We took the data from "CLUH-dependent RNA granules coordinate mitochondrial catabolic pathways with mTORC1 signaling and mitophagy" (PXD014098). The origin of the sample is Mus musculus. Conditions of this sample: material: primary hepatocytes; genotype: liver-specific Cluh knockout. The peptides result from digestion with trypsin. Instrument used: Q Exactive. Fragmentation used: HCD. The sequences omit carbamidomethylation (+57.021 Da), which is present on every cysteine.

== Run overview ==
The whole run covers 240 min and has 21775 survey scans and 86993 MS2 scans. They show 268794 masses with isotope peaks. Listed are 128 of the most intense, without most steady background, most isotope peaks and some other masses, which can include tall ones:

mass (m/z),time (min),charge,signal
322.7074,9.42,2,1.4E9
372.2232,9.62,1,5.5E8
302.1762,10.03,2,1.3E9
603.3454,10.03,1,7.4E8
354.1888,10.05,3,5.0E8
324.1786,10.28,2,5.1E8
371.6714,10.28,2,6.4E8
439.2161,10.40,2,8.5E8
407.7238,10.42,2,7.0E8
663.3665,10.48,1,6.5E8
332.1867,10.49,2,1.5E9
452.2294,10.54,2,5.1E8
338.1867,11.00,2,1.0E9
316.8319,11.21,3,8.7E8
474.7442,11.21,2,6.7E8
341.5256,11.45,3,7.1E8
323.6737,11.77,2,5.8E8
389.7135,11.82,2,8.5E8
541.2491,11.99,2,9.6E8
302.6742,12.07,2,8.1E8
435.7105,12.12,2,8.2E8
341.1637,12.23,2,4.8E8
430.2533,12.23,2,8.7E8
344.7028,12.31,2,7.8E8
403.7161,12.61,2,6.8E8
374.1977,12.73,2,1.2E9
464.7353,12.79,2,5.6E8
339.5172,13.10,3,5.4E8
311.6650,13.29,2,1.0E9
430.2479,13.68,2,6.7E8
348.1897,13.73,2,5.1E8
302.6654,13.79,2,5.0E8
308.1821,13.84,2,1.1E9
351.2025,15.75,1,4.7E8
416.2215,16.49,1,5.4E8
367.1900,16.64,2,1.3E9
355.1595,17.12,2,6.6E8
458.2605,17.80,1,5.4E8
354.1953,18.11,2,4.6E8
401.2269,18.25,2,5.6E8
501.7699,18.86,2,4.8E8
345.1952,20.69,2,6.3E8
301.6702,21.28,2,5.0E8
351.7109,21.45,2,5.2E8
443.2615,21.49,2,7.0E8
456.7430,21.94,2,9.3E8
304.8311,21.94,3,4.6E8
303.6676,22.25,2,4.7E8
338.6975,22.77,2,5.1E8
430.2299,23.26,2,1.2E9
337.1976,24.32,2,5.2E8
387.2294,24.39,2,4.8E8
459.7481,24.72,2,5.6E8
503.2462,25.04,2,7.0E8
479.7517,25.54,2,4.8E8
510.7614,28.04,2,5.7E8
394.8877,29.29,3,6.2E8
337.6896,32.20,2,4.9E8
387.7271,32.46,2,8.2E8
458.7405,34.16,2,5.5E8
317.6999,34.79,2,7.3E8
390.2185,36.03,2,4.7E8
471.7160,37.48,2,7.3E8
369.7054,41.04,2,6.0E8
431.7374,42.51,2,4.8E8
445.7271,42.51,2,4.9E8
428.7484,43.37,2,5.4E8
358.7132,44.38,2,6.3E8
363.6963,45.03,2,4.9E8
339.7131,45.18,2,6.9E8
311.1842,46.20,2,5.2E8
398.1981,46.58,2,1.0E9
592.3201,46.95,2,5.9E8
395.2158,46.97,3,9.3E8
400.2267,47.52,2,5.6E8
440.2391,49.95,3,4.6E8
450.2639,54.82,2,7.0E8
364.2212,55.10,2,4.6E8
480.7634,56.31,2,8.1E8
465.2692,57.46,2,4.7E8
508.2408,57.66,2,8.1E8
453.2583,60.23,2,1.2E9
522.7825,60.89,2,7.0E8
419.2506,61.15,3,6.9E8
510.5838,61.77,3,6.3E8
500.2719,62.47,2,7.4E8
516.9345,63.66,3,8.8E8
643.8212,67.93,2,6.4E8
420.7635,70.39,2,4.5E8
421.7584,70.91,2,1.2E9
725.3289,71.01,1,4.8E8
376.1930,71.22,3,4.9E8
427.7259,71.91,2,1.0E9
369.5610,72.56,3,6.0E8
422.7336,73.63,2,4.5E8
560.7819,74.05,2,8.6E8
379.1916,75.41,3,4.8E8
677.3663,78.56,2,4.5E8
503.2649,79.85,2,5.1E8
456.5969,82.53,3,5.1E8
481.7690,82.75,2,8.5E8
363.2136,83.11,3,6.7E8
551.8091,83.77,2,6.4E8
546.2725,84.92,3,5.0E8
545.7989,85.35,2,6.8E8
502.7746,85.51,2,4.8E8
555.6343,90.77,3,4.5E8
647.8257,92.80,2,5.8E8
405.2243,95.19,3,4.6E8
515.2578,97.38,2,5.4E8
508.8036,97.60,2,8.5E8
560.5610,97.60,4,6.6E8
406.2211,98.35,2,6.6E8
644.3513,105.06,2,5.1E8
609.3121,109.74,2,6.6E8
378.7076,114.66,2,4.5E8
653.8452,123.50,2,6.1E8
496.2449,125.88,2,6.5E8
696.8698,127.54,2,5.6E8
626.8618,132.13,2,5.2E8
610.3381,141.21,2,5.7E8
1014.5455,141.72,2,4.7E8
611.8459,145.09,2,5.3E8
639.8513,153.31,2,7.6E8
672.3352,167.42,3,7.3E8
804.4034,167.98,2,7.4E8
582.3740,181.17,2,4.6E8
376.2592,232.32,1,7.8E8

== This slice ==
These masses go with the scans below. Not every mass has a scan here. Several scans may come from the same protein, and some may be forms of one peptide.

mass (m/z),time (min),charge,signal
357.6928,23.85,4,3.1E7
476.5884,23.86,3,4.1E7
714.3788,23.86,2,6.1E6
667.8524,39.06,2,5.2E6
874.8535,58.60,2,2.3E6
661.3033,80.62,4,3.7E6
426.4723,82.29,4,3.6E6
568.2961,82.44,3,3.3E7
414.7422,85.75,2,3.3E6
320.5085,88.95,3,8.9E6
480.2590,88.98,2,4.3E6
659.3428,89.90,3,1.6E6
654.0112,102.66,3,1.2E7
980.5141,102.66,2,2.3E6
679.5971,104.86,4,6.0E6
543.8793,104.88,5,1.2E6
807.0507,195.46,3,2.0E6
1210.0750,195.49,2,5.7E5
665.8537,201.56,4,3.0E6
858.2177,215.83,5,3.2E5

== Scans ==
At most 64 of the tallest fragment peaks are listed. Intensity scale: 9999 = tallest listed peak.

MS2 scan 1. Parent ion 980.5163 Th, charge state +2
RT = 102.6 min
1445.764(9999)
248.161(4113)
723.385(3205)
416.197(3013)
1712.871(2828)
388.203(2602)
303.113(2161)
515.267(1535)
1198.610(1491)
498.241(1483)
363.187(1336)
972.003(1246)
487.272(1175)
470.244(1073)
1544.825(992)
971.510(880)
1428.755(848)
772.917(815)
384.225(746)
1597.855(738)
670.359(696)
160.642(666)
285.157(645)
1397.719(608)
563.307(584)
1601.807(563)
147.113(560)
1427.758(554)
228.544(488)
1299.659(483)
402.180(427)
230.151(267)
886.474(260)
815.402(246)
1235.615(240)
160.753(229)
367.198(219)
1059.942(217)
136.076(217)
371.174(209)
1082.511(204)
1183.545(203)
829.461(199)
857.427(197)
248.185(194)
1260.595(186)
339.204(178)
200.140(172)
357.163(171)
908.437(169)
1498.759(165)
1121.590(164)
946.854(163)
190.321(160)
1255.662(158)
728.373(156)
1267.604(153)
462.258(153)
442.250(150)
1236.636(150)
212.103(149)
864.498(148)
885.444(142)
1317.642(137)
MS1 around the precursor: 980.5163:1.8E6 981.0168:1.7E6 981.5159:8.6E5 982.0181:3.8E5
Top hit: MGNIVPLNSSREVTVDTK (very high)
Protein: Cytochrome P450 2J5 (Cyp2j5, O54749)
Labelled peaks:
147.11,y1+
230.15,y2-H2O+
248.16,y2+
285.16,int GNI
303.11,b3+
363.19,y3+
384.23,int GNIV
388.20,a4+
416.20,b4+
462.26,y4+
487.27,a5+
498.24,b5-NH3+
515.27,b5+
563.31,y5+
723.39,y13++
772.92,y14++
829.46,y15++
886.47,y16++
971.51,precursor-H2O++
972.00,precursor-NH3++
1121.59,y10+
1235.62,y11+
1397.72,b13+
1427.76,y13-H2O+
1428.76,y13-NH3+
1445.76,y13+
1498.76,b14+
1544.83,y14+
1597.86,b15+
1712.87,b16+

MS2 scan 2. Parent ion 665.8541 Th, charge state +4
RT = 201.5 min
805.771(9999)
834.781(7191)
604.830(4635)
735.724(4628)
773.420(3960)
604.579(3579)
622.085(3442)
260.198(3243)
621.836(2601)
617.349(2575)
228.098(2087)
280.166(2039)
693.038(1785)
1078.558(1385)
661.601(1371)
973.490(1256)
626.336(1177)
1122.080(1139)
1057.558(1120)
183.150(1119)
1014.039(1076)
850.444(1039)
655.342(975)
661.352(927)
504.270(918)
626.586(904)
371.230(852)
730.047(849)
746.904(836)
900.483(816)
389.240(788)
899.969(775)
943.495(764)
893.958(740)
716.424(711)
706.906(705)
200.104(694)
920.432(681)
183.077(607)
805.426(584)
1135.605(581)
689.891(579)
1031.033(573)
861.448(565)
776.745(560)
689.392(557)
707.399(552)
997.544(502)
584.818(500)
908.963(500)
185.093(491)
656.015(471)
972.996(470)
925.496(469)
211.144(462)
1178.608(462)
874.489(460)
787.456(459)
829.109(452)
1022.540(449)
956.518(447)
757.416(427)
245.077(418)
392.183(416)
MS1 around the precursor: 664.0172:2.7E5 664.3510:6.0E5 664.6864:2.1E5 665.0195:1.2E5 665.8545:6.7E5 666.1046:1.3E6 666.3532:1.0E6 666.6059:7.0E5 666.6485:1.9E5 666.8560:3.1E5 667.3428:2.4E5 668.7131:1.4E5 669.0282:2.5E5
Top hit: unidentified

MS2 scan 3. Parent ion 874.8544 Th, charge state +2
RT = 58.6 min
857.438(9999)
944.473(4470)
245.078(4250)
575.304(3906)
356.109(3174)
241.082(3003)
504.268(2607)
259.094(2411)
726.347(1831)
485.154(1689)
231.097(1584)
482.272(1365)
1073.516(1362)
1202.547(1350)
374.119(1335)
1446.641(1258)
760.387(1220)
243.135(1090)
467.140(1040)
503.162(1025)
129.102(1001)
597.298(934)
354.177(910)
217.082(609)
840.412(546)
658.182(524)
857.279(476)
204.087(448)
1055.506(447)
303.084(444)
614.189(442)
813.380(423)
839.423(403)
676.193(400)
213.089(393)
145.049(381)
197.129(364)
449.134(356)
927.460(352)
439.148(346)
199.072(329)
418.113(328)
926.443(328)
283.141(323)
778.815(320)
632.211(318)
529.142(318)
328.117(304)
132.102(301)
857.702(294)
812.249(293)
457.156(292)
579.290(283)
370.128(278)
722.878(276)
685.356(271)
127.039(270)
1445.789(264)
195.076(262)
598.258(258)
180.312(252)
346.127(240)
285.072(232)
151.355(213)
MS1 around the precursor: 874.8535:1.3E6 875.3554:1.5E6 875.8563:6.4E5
Top hit: not identified

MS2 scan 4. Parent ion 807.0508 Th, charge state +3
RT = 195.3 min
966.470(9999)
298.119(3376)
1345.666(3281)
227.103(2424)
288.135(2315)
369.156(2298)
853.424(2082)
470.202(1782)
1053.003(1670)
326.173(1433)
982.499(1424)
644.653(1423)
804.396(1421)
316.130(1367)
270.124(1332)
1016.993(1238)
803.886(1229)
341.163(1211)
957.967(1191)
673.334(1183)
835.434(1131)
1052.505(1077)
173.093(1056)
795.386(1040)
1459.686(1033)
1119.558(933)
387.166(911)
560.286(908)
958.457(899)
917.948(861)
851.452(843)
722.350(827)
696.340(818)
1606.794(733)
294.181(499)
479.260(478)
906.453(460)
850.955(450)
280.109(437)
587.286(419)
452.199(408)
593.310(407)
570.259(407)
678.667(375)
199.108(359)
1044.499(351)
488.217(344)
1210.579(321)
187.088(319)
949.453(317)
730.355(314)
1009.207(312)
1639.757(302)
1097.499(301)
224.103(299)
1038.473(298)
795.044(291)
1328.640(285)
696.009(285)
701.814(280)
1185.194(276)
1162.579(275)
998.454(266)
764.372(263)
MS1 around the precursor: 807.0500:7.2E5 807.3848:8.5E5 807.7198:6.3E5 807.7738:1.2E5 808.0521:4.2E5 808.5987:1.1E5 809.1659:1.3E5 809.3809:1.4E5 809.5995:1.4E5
Top hit: EWATPEVFNPEHFLENGQFK (high); else EWATPDIFNPEHFLENGQFK (very low)
Protein: Cytochrome P450 2J5 (Cyp2j5, O54749)
Labelled peaks (first sequence):
173.09,int AT
199.11,int TP
227.10,int PE
288.14,a2+
294.18,y2+
298.12,b2-H2O+
316.13,b2+
326.17,int PEV
369.16,b3-H2O+
387.17,b3+
470.20,b4-H2O+
479.26,y4+
488.22,b4+
560.29,y9++
587.29,int PEVFN
593.31,y5+
673.33,y11++
722.35,y6+
730.36,y12++
795.39,y13-NH3++
803.89,y13++
835.43,y7+
853.42,y14++
917.95,y15++
957.97,y16-NH3++
966.47,y16++
982.50,y8+
1016.99,y17++
1052.51,y18++
1053.00,y18++ isotope
1119.56,y9+
1328.64,y11-NH3+
1345.67,y11+
1459.69,y12+
1606.79,y13+

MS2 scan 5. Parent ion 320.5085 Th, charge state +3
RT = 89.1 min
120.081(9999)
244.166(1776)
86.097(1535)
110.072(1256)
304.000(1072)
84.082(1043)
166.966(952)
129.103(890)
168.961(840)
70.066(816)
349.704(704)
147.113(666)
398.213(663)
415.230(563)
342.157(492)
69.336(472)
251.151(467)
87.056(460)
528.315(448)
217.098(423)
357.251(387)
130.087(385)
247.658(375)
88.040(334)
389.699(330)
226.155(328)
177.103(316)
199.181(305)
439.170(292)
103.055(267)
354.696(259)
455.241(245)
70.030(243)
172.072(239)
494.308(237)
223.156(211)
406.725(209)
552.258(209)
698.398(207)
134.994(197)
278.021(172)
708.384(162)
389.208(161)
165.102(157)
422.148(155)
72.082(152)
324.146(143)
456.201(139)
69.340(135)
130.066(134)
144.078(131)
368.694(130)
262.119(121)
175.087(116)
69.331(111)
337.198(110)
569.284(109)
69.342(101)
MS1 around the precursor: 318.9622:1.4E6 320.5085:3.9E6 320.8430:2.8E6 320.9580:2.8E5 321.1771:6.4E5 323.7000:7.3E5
Top hit: FNGFHLPK (very high)
Protein: Cytochrome P450 2J5 (Cyp2j5, O54749)
Labelled peaks:
70.07,imm(P)
84.08,imm(K-NH3)
86.10,imm(L/I)
87.06,imm(N)
110.07,imm(H)
120.08,imm(F)
129.10,y1-H2O+
130.09,y1-NH3+
144.08,int NG-CO
147.11,y1+
172.07,int NG
223.16,int HL-CO
226.16,y2-H2O+
244.17,y2+
247.66,y4++
251.15,int HL
262.12,b2+
342.16,int GFH
349.70,y6++
357.25,y3+
398.21,y7-NH3++
406.73,y7++
455.24,int GFHL
456.20,int NGFH
494.31,y4+
698.40,y6+

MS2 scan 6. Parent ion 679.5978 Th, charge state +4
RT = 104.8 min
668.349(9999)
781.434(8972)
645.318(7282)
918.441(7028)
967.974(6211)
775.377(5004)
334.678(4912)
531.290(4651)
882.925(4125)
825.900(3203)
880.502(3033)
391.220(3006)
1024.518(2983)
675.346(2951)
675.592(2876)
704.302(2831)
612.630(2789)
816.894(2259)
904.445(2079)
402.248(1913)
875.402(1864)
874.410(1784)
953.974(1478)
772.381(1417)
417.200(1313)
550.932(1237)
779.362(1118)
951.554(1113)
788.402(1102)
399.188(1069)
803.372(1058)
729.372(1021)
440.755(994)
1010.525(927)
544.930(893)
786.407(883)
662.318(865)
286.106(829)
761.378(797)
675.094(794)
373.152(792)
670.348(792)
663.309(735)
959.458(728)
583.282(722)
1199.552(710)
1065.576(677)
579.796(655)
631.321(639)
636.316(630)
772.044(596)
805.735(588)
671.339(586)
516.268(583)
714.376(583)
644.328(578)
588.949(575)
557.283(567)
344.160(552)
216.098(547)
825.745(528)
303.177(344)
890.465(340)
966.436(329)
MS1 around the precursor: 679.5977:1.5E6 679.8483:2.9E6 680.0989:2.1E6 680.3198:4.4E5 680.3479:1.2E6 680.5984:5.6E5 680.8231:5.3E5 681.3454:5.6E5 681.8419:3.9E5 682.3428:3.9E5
Top hit: RQVSLSDRESMPYTNAVIHEVQR (very high)
Protein: Cytochrome P450 2J5 (Cyp2j5, O54749)
Labelled peaks:
216.10,int TN
303.18,y2+
334.68,y5++
391.22,y6++
402.25,y3+
440.76,y7++
531.29,y4+
550.93,b14+++
579.80,b10++
588.95,b15+++
612.63,b16+++
636.32,b11-H2O++
645.32,b11++
668.35,y5+
675.09,precursor-H2O++++
675.35,precursor-NH3++++
675.59,precursor-NH3++++ isotope
772.04,b20+++
772.38,b20+++ isotope
775.38,b13++
781.43,y6+
786.41,b7+
816.89,b14-H2O++
825.90,b14++
874.41,b15-NH3++
880.50,y7+
882.93,b15++
918.44,b16++
959.46,b17-NH3++
967.97,b17++
1024.52,b18++
1065.58,y9+

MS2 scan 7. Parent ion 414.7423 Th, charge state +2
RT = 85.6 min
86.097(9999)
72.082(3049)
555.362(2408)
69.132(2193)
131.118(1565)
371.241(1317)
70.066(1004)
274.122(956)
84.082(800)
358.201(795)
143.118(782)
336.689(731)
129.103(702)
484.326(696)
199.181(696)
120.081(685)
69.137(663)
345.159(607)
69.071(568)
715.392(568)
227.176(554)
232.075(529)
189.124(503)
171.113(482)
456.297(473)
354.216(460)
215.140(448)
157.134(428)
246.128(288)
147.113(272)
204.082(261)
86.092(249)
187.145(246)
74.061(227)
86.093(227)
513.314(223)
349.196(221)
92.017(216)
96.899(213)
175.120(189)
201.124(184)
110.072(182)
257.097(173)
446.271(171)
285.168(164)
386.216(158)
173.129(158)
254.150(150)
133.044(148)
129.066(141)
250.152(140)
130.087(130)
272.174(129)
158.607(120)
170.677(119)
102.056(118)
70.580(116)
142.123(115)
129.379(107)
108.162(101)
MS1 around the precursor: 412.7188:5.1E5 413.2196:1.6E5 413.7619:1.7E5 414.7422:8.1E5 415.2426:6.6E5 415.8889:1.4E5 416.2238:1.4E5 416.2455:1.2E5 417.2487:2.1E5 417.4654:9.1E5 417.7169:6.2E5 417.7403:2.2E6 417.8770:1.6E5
Top hit: ICAIPRV (low)
Protein: Cytochrome P450 2J5 (Cyp2j5, O54749), if the peptide is right
Labelled peaks:
70.07,imm(P)
72.08,imm(V)
86.10,imm(L/I)
133.04,imm(C(cam))
204.08,int CA-CO
232.08,int CA
246.13,a2+
274.12,b2+
345.16,b3+
354.22,y3-NH3+
358.20,y6++
371.24,y3+
484.33,y4+
555.36,y5+
715.39,y6+

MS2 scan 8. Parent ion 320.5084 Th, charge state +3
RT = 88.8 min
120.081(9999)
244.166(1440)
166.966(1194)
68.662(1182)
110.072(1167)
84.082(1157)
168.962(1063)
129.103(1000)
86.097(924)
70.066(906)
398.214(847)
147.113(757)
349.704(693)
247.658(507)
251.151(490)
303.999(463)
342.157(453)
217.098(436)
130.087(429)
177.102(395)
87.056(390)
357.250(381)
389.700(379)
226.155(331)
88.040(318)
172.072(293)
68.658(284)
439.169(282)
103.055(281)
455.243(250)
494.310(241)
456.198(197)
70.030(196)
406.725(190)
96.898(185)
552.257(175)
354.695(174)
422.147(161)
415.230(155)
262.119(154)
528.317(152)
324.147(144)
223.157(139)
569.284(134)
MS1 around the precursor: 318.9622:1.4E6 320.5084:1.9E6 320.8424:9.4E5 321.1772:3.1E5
The same precursor as scan 5 and at about the same time. Recurring here: that scan's b2+, y1+, y2+, y3+, y4+, y4++, y6++ and y7++.
Top hit: FNGFHLPK (very high)
Protein: Cytochrome P450 2J5 (Cyp2j5, O54749)
Labelled peaks:
70.07,imm(P)
84.08,imm(K-NH3)
86.10,imm(L/I)
87.06,imm(N)
110.07,imm(H)
120.08,imm(F)
129.10,y1-H2O+
130.09,y1-NH3+
147.11,y1+
172.07,int NG
223.16,int HL-CO
226.16,y2-H2O+
244.17,y2+
247.66,y4++
251.15,int HL
262.12,b2+
342.16,int GFH
349.70,y6++
357.25,y3+
398.21,y7-NH3++
406.73,y7++
455.24,int GFHL
456.20,int NGFH
494.31,y4+

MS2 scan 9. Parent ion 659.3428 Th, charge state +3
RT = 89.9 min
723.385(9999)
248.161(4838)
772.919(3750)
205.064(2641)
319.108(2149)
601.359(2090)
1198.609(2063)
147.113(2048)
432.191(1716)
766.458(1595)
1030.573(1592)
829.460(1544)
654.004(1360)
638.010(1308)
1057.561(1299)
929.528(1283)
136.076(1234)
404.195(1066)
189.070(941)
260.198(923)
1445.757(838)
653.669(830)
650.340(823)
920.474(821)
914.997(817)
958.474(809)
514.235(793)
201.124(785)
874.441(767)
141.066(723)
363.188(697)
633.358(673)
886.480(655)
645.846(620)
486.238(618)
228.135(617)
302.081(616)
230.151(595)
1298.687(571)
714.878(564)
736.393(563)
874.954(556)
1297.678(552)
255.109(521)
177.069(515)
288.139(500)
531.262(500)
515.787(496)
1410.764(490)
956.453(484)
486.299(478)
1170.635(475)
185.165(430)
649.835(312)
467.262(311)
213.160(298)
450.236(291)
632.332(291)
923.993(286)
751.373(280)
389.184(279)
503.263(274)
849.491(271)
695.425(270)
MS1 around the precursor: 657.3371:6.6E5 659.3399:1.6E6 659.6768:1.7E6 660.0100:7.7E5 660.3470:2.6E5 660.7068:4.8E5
Against scan 1, this peptide measures about 15.99 Da heavier. The peaks in common include that scan's y1+, y2+, y3+, y13+, y13++, y14++, y15++ and y16++. Shifted by that mass: scan 1's b3+ to 319.11, b4+ to 432.19, b5+ to 531.26.
Top hit: M(ox)GNIVPLNSSREVTVDTK (high)
Protein: Cytochrome P450 2J5 (Cyp2j5, O54749)
Labelled peaks:
141.07,b2-CH4SO+
147.11,y1+
177.07,a2+
185.17,int IV-CO
201.12,int VT
205.06,b2+
213.16,int IV
228.14,int NI
230.15,y2-H2O+
248.16,y2+
255.11,b3-CH4SO+
302.08,b3-NH3+
319.11,b3+
363.19,y3+
404.20,a4+
432.19,b4+
467.26,b5-CH4SO+
503.26,a5+
514.24,b5-NH3+
531.26,b5+
638.01,precursor-CH4SO+++
653.67,precursor-NH3+++
654.00,precursor-NH3+++ isotope
714.88,y13-NH3++
723.39,y13++
772.92,y14++
829.46,y15++
886.48,y16++
915.00,y17++
1445.76,y13+

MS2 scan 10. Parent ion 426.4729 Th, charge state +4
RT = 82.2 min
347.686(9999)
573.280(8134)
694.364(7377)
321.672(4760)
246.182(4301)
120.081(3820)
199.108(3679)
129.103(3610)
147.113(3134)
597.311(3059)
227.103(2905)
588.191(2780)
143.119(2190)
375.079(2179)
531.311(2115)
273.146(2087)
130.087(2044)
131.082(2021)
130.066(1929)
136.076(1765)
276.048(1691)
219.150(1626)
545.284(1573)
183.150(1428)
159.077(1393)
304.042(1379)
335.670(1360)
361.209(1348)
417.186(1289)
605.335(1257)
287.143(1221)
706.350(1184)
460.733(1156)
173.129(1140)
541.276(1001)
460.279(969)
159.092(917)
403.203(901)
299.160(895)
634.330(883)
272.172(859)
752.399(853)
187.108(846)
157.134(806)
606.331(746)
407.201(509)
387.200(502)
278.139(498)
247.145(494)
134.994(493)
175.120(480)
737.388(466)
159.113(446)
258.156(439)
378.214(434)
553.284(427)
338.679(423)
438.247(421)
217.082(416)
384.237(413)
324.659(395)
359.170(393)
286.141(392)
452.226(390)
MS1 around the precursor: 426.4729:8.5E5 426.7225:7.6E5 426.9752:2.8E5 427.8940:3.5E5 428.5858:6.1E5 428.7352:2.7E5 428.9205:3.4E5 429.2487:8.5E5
Top hit: ESVEKLPLQCKDEK (high)
Protein: A-kinase anchor protein 12 (Akap12, Q9WTQ5)
Labelled peaks:
129.10,y1-H2O+
130.07,y2-NH3++
130.09,y1-NH3+
147.11,y1+
217.08,b2+
227.10,y5+++
278.14,b5-H2O++
287.14,b5++
347.69,y11++++
460.73,y7++
573.28,b5+
694.36,y11++

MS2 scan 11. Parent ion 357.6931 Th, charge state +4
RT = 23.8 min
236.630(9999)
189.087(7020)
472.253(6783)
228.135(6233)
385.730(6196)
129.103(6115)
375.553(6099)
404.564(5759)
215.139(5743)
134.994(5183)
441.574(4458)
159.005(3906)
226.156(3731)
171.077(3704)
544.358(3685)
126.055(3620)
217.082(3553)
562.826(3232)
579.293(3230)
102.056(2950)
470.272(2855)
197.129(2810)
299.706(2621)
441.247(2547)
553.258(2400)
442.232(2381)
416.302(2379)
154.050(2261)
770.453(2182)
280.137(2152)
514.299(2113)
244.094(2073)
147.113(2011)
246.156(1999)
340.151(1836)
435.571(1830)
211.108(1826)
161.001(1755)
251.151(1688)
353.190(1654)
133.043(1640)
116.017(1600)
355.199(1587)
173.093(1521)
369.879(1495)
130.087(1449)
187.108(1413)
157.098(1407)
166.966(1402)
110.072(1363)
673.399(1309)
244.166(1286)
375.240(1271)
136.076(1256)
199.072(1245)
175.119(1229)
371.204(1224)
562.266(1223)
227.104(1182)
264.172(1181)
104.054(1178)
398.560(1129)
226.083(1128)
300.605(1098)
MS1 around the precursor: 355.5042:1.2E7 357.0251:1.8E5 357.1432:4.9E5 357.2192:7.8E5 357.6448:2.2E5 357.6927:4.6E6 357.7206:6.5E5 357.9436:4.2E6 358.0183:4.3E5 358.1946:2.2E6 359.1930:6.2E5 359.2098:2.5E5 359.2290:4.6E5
Top hit: SESPKEPEQLRK (very high)
Protein: Heterogeneous nuclear ribonucleoprotein A1 (Hnrnpa1, P49312)
Labelled peaks:
102.06,imm(E)
129.10,y1-H2O+
130.09,y1-NH3+
147.11,y1+
189.09,a2+
199.07,b2-H2O+
217.08,b2+
264.17,y4-NH3++
353.19,precursor-H2O++++
355.20,int PKE
375.55,y9+++
385.73,y6++
404.56,y10+++
416.30,y3+
441.25,y7-H2O++
442.23,int ESPK
514.30,y8++
544.36,y4+
562.83,y9++
673.40,y5+
770.45,y6+

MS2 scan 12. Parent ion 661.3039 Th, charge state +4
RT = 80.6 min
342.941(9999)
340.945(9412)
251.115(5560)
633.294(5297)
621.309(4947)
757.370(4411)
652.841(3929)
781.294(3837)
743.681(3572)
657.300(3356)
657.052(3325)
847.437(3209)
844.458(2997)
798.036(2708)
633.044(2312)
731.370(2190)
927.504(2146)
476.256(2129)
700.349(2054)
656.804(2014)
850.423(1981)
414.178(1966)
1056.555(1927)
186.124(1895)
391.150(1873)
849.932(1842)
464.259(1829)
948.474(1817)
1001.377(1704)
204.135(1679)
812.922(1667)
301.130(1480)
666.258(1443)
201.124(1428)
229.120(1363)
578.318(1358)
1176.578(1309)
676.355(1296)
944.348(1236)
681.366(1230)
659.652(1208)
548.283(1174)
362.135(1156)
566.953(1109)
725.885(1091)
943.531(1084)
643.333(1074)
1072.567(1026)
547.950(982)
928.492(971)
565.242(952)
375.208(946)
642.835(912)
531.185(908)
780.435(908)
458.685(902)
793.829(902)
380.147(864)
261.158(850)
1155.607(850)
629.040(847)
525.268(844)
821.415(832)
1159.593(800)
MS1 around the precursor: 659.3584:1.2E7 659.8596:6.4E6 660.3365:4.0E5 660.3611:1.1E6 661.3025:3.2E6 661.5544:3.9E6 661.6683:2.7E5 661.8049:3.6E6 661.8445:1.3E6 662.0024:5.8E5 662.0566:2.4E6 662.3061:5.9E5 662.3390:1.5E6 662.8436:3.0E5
Top hit: none found
Part of the spectrum fits: EVISRFDTPMK (2+), giving b2+ 229.12, y3+ 375.21, y4+ 476.26, b7+ 847.44, b8+ 948.47, b10+ 1176.58

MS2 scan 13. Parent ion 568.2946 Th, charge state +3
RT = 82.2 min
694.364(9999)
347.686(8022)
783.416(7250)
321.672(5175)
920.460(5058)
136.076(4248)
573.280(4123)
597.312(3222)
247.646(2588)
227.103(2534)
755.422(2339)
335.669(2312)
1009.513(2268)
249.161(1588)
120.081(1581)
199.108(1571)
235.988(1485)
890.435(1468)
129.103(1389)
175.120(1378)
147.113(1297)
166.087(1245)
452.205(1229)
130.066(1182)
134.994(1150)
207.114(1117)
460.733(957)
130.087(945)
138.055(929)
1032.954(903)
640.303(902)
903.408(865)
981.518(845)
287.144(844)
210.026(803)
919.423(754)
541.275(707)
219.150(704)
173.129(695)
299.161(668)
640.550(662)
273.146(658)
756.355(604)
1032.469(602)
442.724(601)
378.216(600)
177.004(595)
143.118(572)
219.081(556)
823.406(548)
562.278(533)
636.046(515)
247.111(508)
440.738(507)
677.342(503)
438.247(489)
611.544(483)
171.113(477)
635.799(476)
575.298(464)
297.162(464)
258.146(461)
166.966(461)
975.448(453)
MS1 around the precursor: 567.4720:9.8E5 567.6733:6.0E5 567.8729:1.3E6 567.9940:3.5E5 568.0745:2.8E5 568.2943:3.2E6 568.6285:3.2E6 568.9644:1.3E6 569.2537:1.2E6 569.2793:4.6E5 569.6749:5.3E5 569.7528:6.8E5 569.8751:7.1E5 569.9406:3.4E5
The same neutral mass as scan 10, in a different charge state and at about the same time. Recurring here: that scan's b5+, b5++, y1+, y7++ and y11++.
Top hit: ESVEKLPLQCKDEK (low)
Protein: A-kinase anchor protein 12 (Akap12, Q9WTQ5), if the peptide is right
Labelled peaks:
129.10,y1-H2O+
130.07,y2-NH3++
130.09,y1-NH3+
147.11,y1+
258.15,y2-H2O+
287.14,b5++
460.73,y7++
573.28,b5+
694.36,y11++
755.42,a7+
783.42,b7+
903.41,y7-NH3+
920.46,y7+

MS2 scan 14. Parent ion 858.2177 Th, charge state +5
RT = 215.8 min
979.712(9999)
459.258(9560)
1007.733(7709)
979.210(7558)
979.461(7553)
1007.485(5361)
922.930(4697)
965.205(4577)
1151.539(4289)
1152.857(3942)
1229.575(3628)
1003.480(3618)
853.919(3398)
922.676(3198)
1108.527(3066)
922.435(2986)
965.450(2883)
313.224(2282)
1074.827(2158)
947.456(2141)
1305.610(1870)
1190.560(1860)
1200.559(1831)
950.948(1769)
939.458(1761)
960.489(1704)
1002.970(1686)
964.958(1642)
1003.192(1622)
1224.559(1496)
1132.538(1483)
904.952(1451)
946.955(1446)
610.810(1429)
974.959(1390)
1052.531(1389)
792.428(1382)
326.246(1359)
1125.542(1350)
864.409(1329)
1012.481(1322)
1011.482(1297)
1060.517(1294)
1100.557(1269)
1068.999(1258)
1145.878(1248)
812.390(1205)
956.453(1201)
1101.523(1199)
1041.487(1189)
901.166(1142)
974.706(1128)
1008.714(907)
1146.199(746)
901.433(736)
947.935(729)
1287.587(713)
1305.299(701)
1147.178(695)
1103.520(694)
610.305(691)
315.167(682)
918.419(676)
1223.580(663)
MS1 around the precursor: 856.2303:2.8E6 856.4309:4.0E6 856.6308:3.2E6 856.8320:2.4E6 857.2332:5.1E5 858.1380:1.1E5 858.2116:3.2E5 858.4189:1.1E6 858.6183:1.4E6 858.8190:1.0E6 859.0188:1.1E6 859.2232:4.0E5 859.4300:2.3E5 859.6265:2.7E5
Top hit: LFIGGLSFETTDESLRSHFEQWGTLTDCVVMRDPNTK (high)
Protein: Heterogeneous nuclear ribonucleoprotein A1 (Hnrnpa1, P49312)
Labelled peaks:
315.17,int GGLS
459.26,y4+
610.31,y10++
853.92,y15++
946.96,y16++
947.46,y16++ isotope
960.49,y8+
1060.52,b19-H2O++
1074.83,y27+++
1108.53,y28+++
1125.54,b20-NH3++
1151.54,y29+++
1200.56,y30+++
1229.58,y31+++
1305.30,y34+++

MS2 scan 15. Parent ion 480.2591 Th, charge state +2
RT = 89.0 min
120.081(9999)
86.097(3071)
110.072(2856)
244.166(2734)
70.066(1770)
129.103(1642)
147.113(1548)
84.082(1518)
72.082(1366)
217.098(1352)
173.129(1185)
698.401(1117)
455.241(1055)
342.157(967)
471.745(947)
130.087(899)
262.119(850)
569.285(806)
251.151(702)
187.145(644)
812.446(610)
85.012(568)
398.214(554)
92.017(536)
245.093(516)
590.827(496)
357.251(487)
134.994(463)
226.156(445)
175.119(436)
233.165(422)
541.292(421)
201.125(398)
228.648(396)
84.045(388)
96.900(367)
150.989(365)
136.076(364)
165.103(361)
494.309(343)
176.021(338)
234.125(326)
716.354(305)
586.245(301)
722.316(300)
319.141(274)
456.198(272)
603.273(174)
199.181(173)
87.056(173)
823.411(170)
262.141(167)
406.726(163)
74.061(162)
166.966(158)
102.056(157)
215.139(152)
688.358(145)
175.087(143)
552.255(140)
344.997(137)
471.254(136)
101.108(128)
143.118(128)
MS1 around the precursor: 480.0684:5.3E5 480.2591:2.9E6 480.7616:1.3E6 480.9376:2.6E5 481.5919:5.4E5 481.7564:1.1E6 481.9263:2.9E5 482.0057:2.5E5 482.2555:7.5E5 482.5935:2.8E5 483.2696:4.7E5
Same neutral mass as scan 5, in a different charge state and at about the same time. The peaks in common include scan 5's b2+, y1+, y2+, y3+, y4+, y6+ and y7++.
Top hit: FNGFHLPK (very high)
Protein: Cytochrome P450 2J5 (Cyp2j5, O54749)
Labelled peaks:
70.07,imm(P)
84.08,imm(K-NH3)
86.10,imm(L/I)
87.06,imm(N)
101.11,imm(K)
110.07,imm(H)
120.08,imm(F)
129.10,y1-H2O+
130.09,y1-NH3+
147.11,y1+
226.16,y2-H2O+
234.13,a2+
244.17,y2+
245.09,b2-NH3+
251.15,int HL
262.12,b2+
319.14,b3+
342.16,int GFH
357.25,y3+
398.21,y7-NH3++
406.73,y7++
455.24,int GFHL
456.20,int NGFH
471.25,precursor-H2O++
471.75,precursor-NH3++
494.31,y4+
586.25,b5-NH3+
603.27,b5+
688.36,a6+
698.40,y6+
716.35,b6+
812.45,y7+

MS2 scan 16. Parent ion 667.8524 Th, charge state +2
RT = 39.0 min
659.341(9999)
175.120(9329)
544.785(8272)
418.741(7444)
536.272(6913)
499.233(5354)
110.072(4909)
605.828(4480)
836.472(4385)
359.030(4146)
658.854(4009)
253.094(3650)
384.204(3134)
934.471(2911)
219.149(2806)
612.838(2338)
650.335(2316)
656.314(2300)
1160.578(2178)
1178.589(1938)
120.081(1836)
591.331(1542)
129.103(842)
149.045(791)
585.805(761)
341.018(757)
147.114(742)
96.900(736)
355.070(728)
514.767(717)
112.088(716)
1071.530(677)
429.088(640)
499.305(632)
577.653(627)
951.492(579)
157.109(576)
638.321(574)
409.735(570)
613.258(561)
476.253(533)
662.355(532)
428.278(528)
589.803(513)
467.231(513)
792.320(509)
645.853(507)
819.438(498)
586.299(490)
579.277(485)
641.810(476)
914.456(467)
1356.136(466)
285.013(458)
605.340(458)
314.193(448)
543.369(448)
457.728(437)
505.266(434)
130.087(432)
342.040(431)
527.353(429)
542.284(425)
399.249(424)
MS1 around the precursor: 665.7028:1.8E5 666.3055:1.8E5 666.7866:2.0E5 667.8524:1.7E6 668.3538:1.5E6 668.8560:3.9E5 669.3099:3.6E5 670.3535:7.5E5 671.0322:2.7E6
Top hit: unassigned

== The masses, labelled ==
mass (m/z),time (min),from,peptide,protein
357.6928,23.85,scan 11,SESPKEPEQLRK,Hnrnpa1
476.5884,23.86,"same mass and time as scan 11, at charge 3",SESPKEPEQLRK,Hnrnpa1
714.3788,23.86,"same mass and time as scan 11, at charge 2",SESPKEPEQLRK,Hnrnpa1
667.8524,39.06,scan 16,unknown,-
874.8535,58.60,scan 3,unknown,-
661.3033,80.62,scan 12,unknown,-
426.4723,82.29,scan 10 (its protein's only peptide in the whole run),ESVEKLPLQCKDEK,Akap12 (rests on one peptide)
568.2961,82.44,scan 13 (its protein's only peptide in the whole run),ESVEKLPLQCKDEK (uncertain),"Akap12, if the peptide is right (rests on one peptide)"
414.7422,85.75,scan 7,ICAIPRV (only a guess),"Cyp2j5, if the peptide is right"
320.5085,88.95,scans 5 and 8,FNGFHLPK,Cyp2j5
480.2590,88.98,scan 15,FNGFHLPK,Cyp2j5
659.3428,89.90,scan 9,M(ox)GNIVPLNSSREVTVDTK,Cyp2j5
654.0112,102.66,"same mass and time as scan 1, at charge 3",MGNIVPLNSSREVTVDTK,Cyp2j5
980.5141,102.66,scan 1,MGNIVPLNSSREVTVDTK,Cyp2j5
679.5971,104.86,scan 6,RQVSLSDRESMPYTNAVIHEVQR,Cyp2j5
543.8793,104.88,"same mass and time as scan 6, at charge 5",RQVSLSDRESMPYTNAVIHEVQR,Cyp2j5
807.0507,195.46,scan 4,EWATPEVFNPEHFLENGQFK,Cyp2j5
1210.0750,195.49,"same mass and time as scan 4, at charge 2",EWATPEVFNPEHFLENGQFK,Cyp2j5
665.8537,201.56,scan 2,unknown,-
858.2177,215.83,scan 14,LFIGGLSFETTDESLRSHFEQWGTLTDCVVMRDPNTK,Hnrnpa1

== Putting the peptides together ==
- Scans 1, 4, 5, 6, 8, 9 and 15: 4 peptides of Cytochrome P450 2J5 (Cyp2j5, O54749). These scans cover residues 348-396 and 413-432 of its 501 residues. Scan 7 may belong here too.
- Scans 11 and 14: 2 peptides of Heterogeneous nuclear ribonucleoprotein A1 (Hnrnpa1, P49312). These scans cover residues 4-52 of its 320 residues.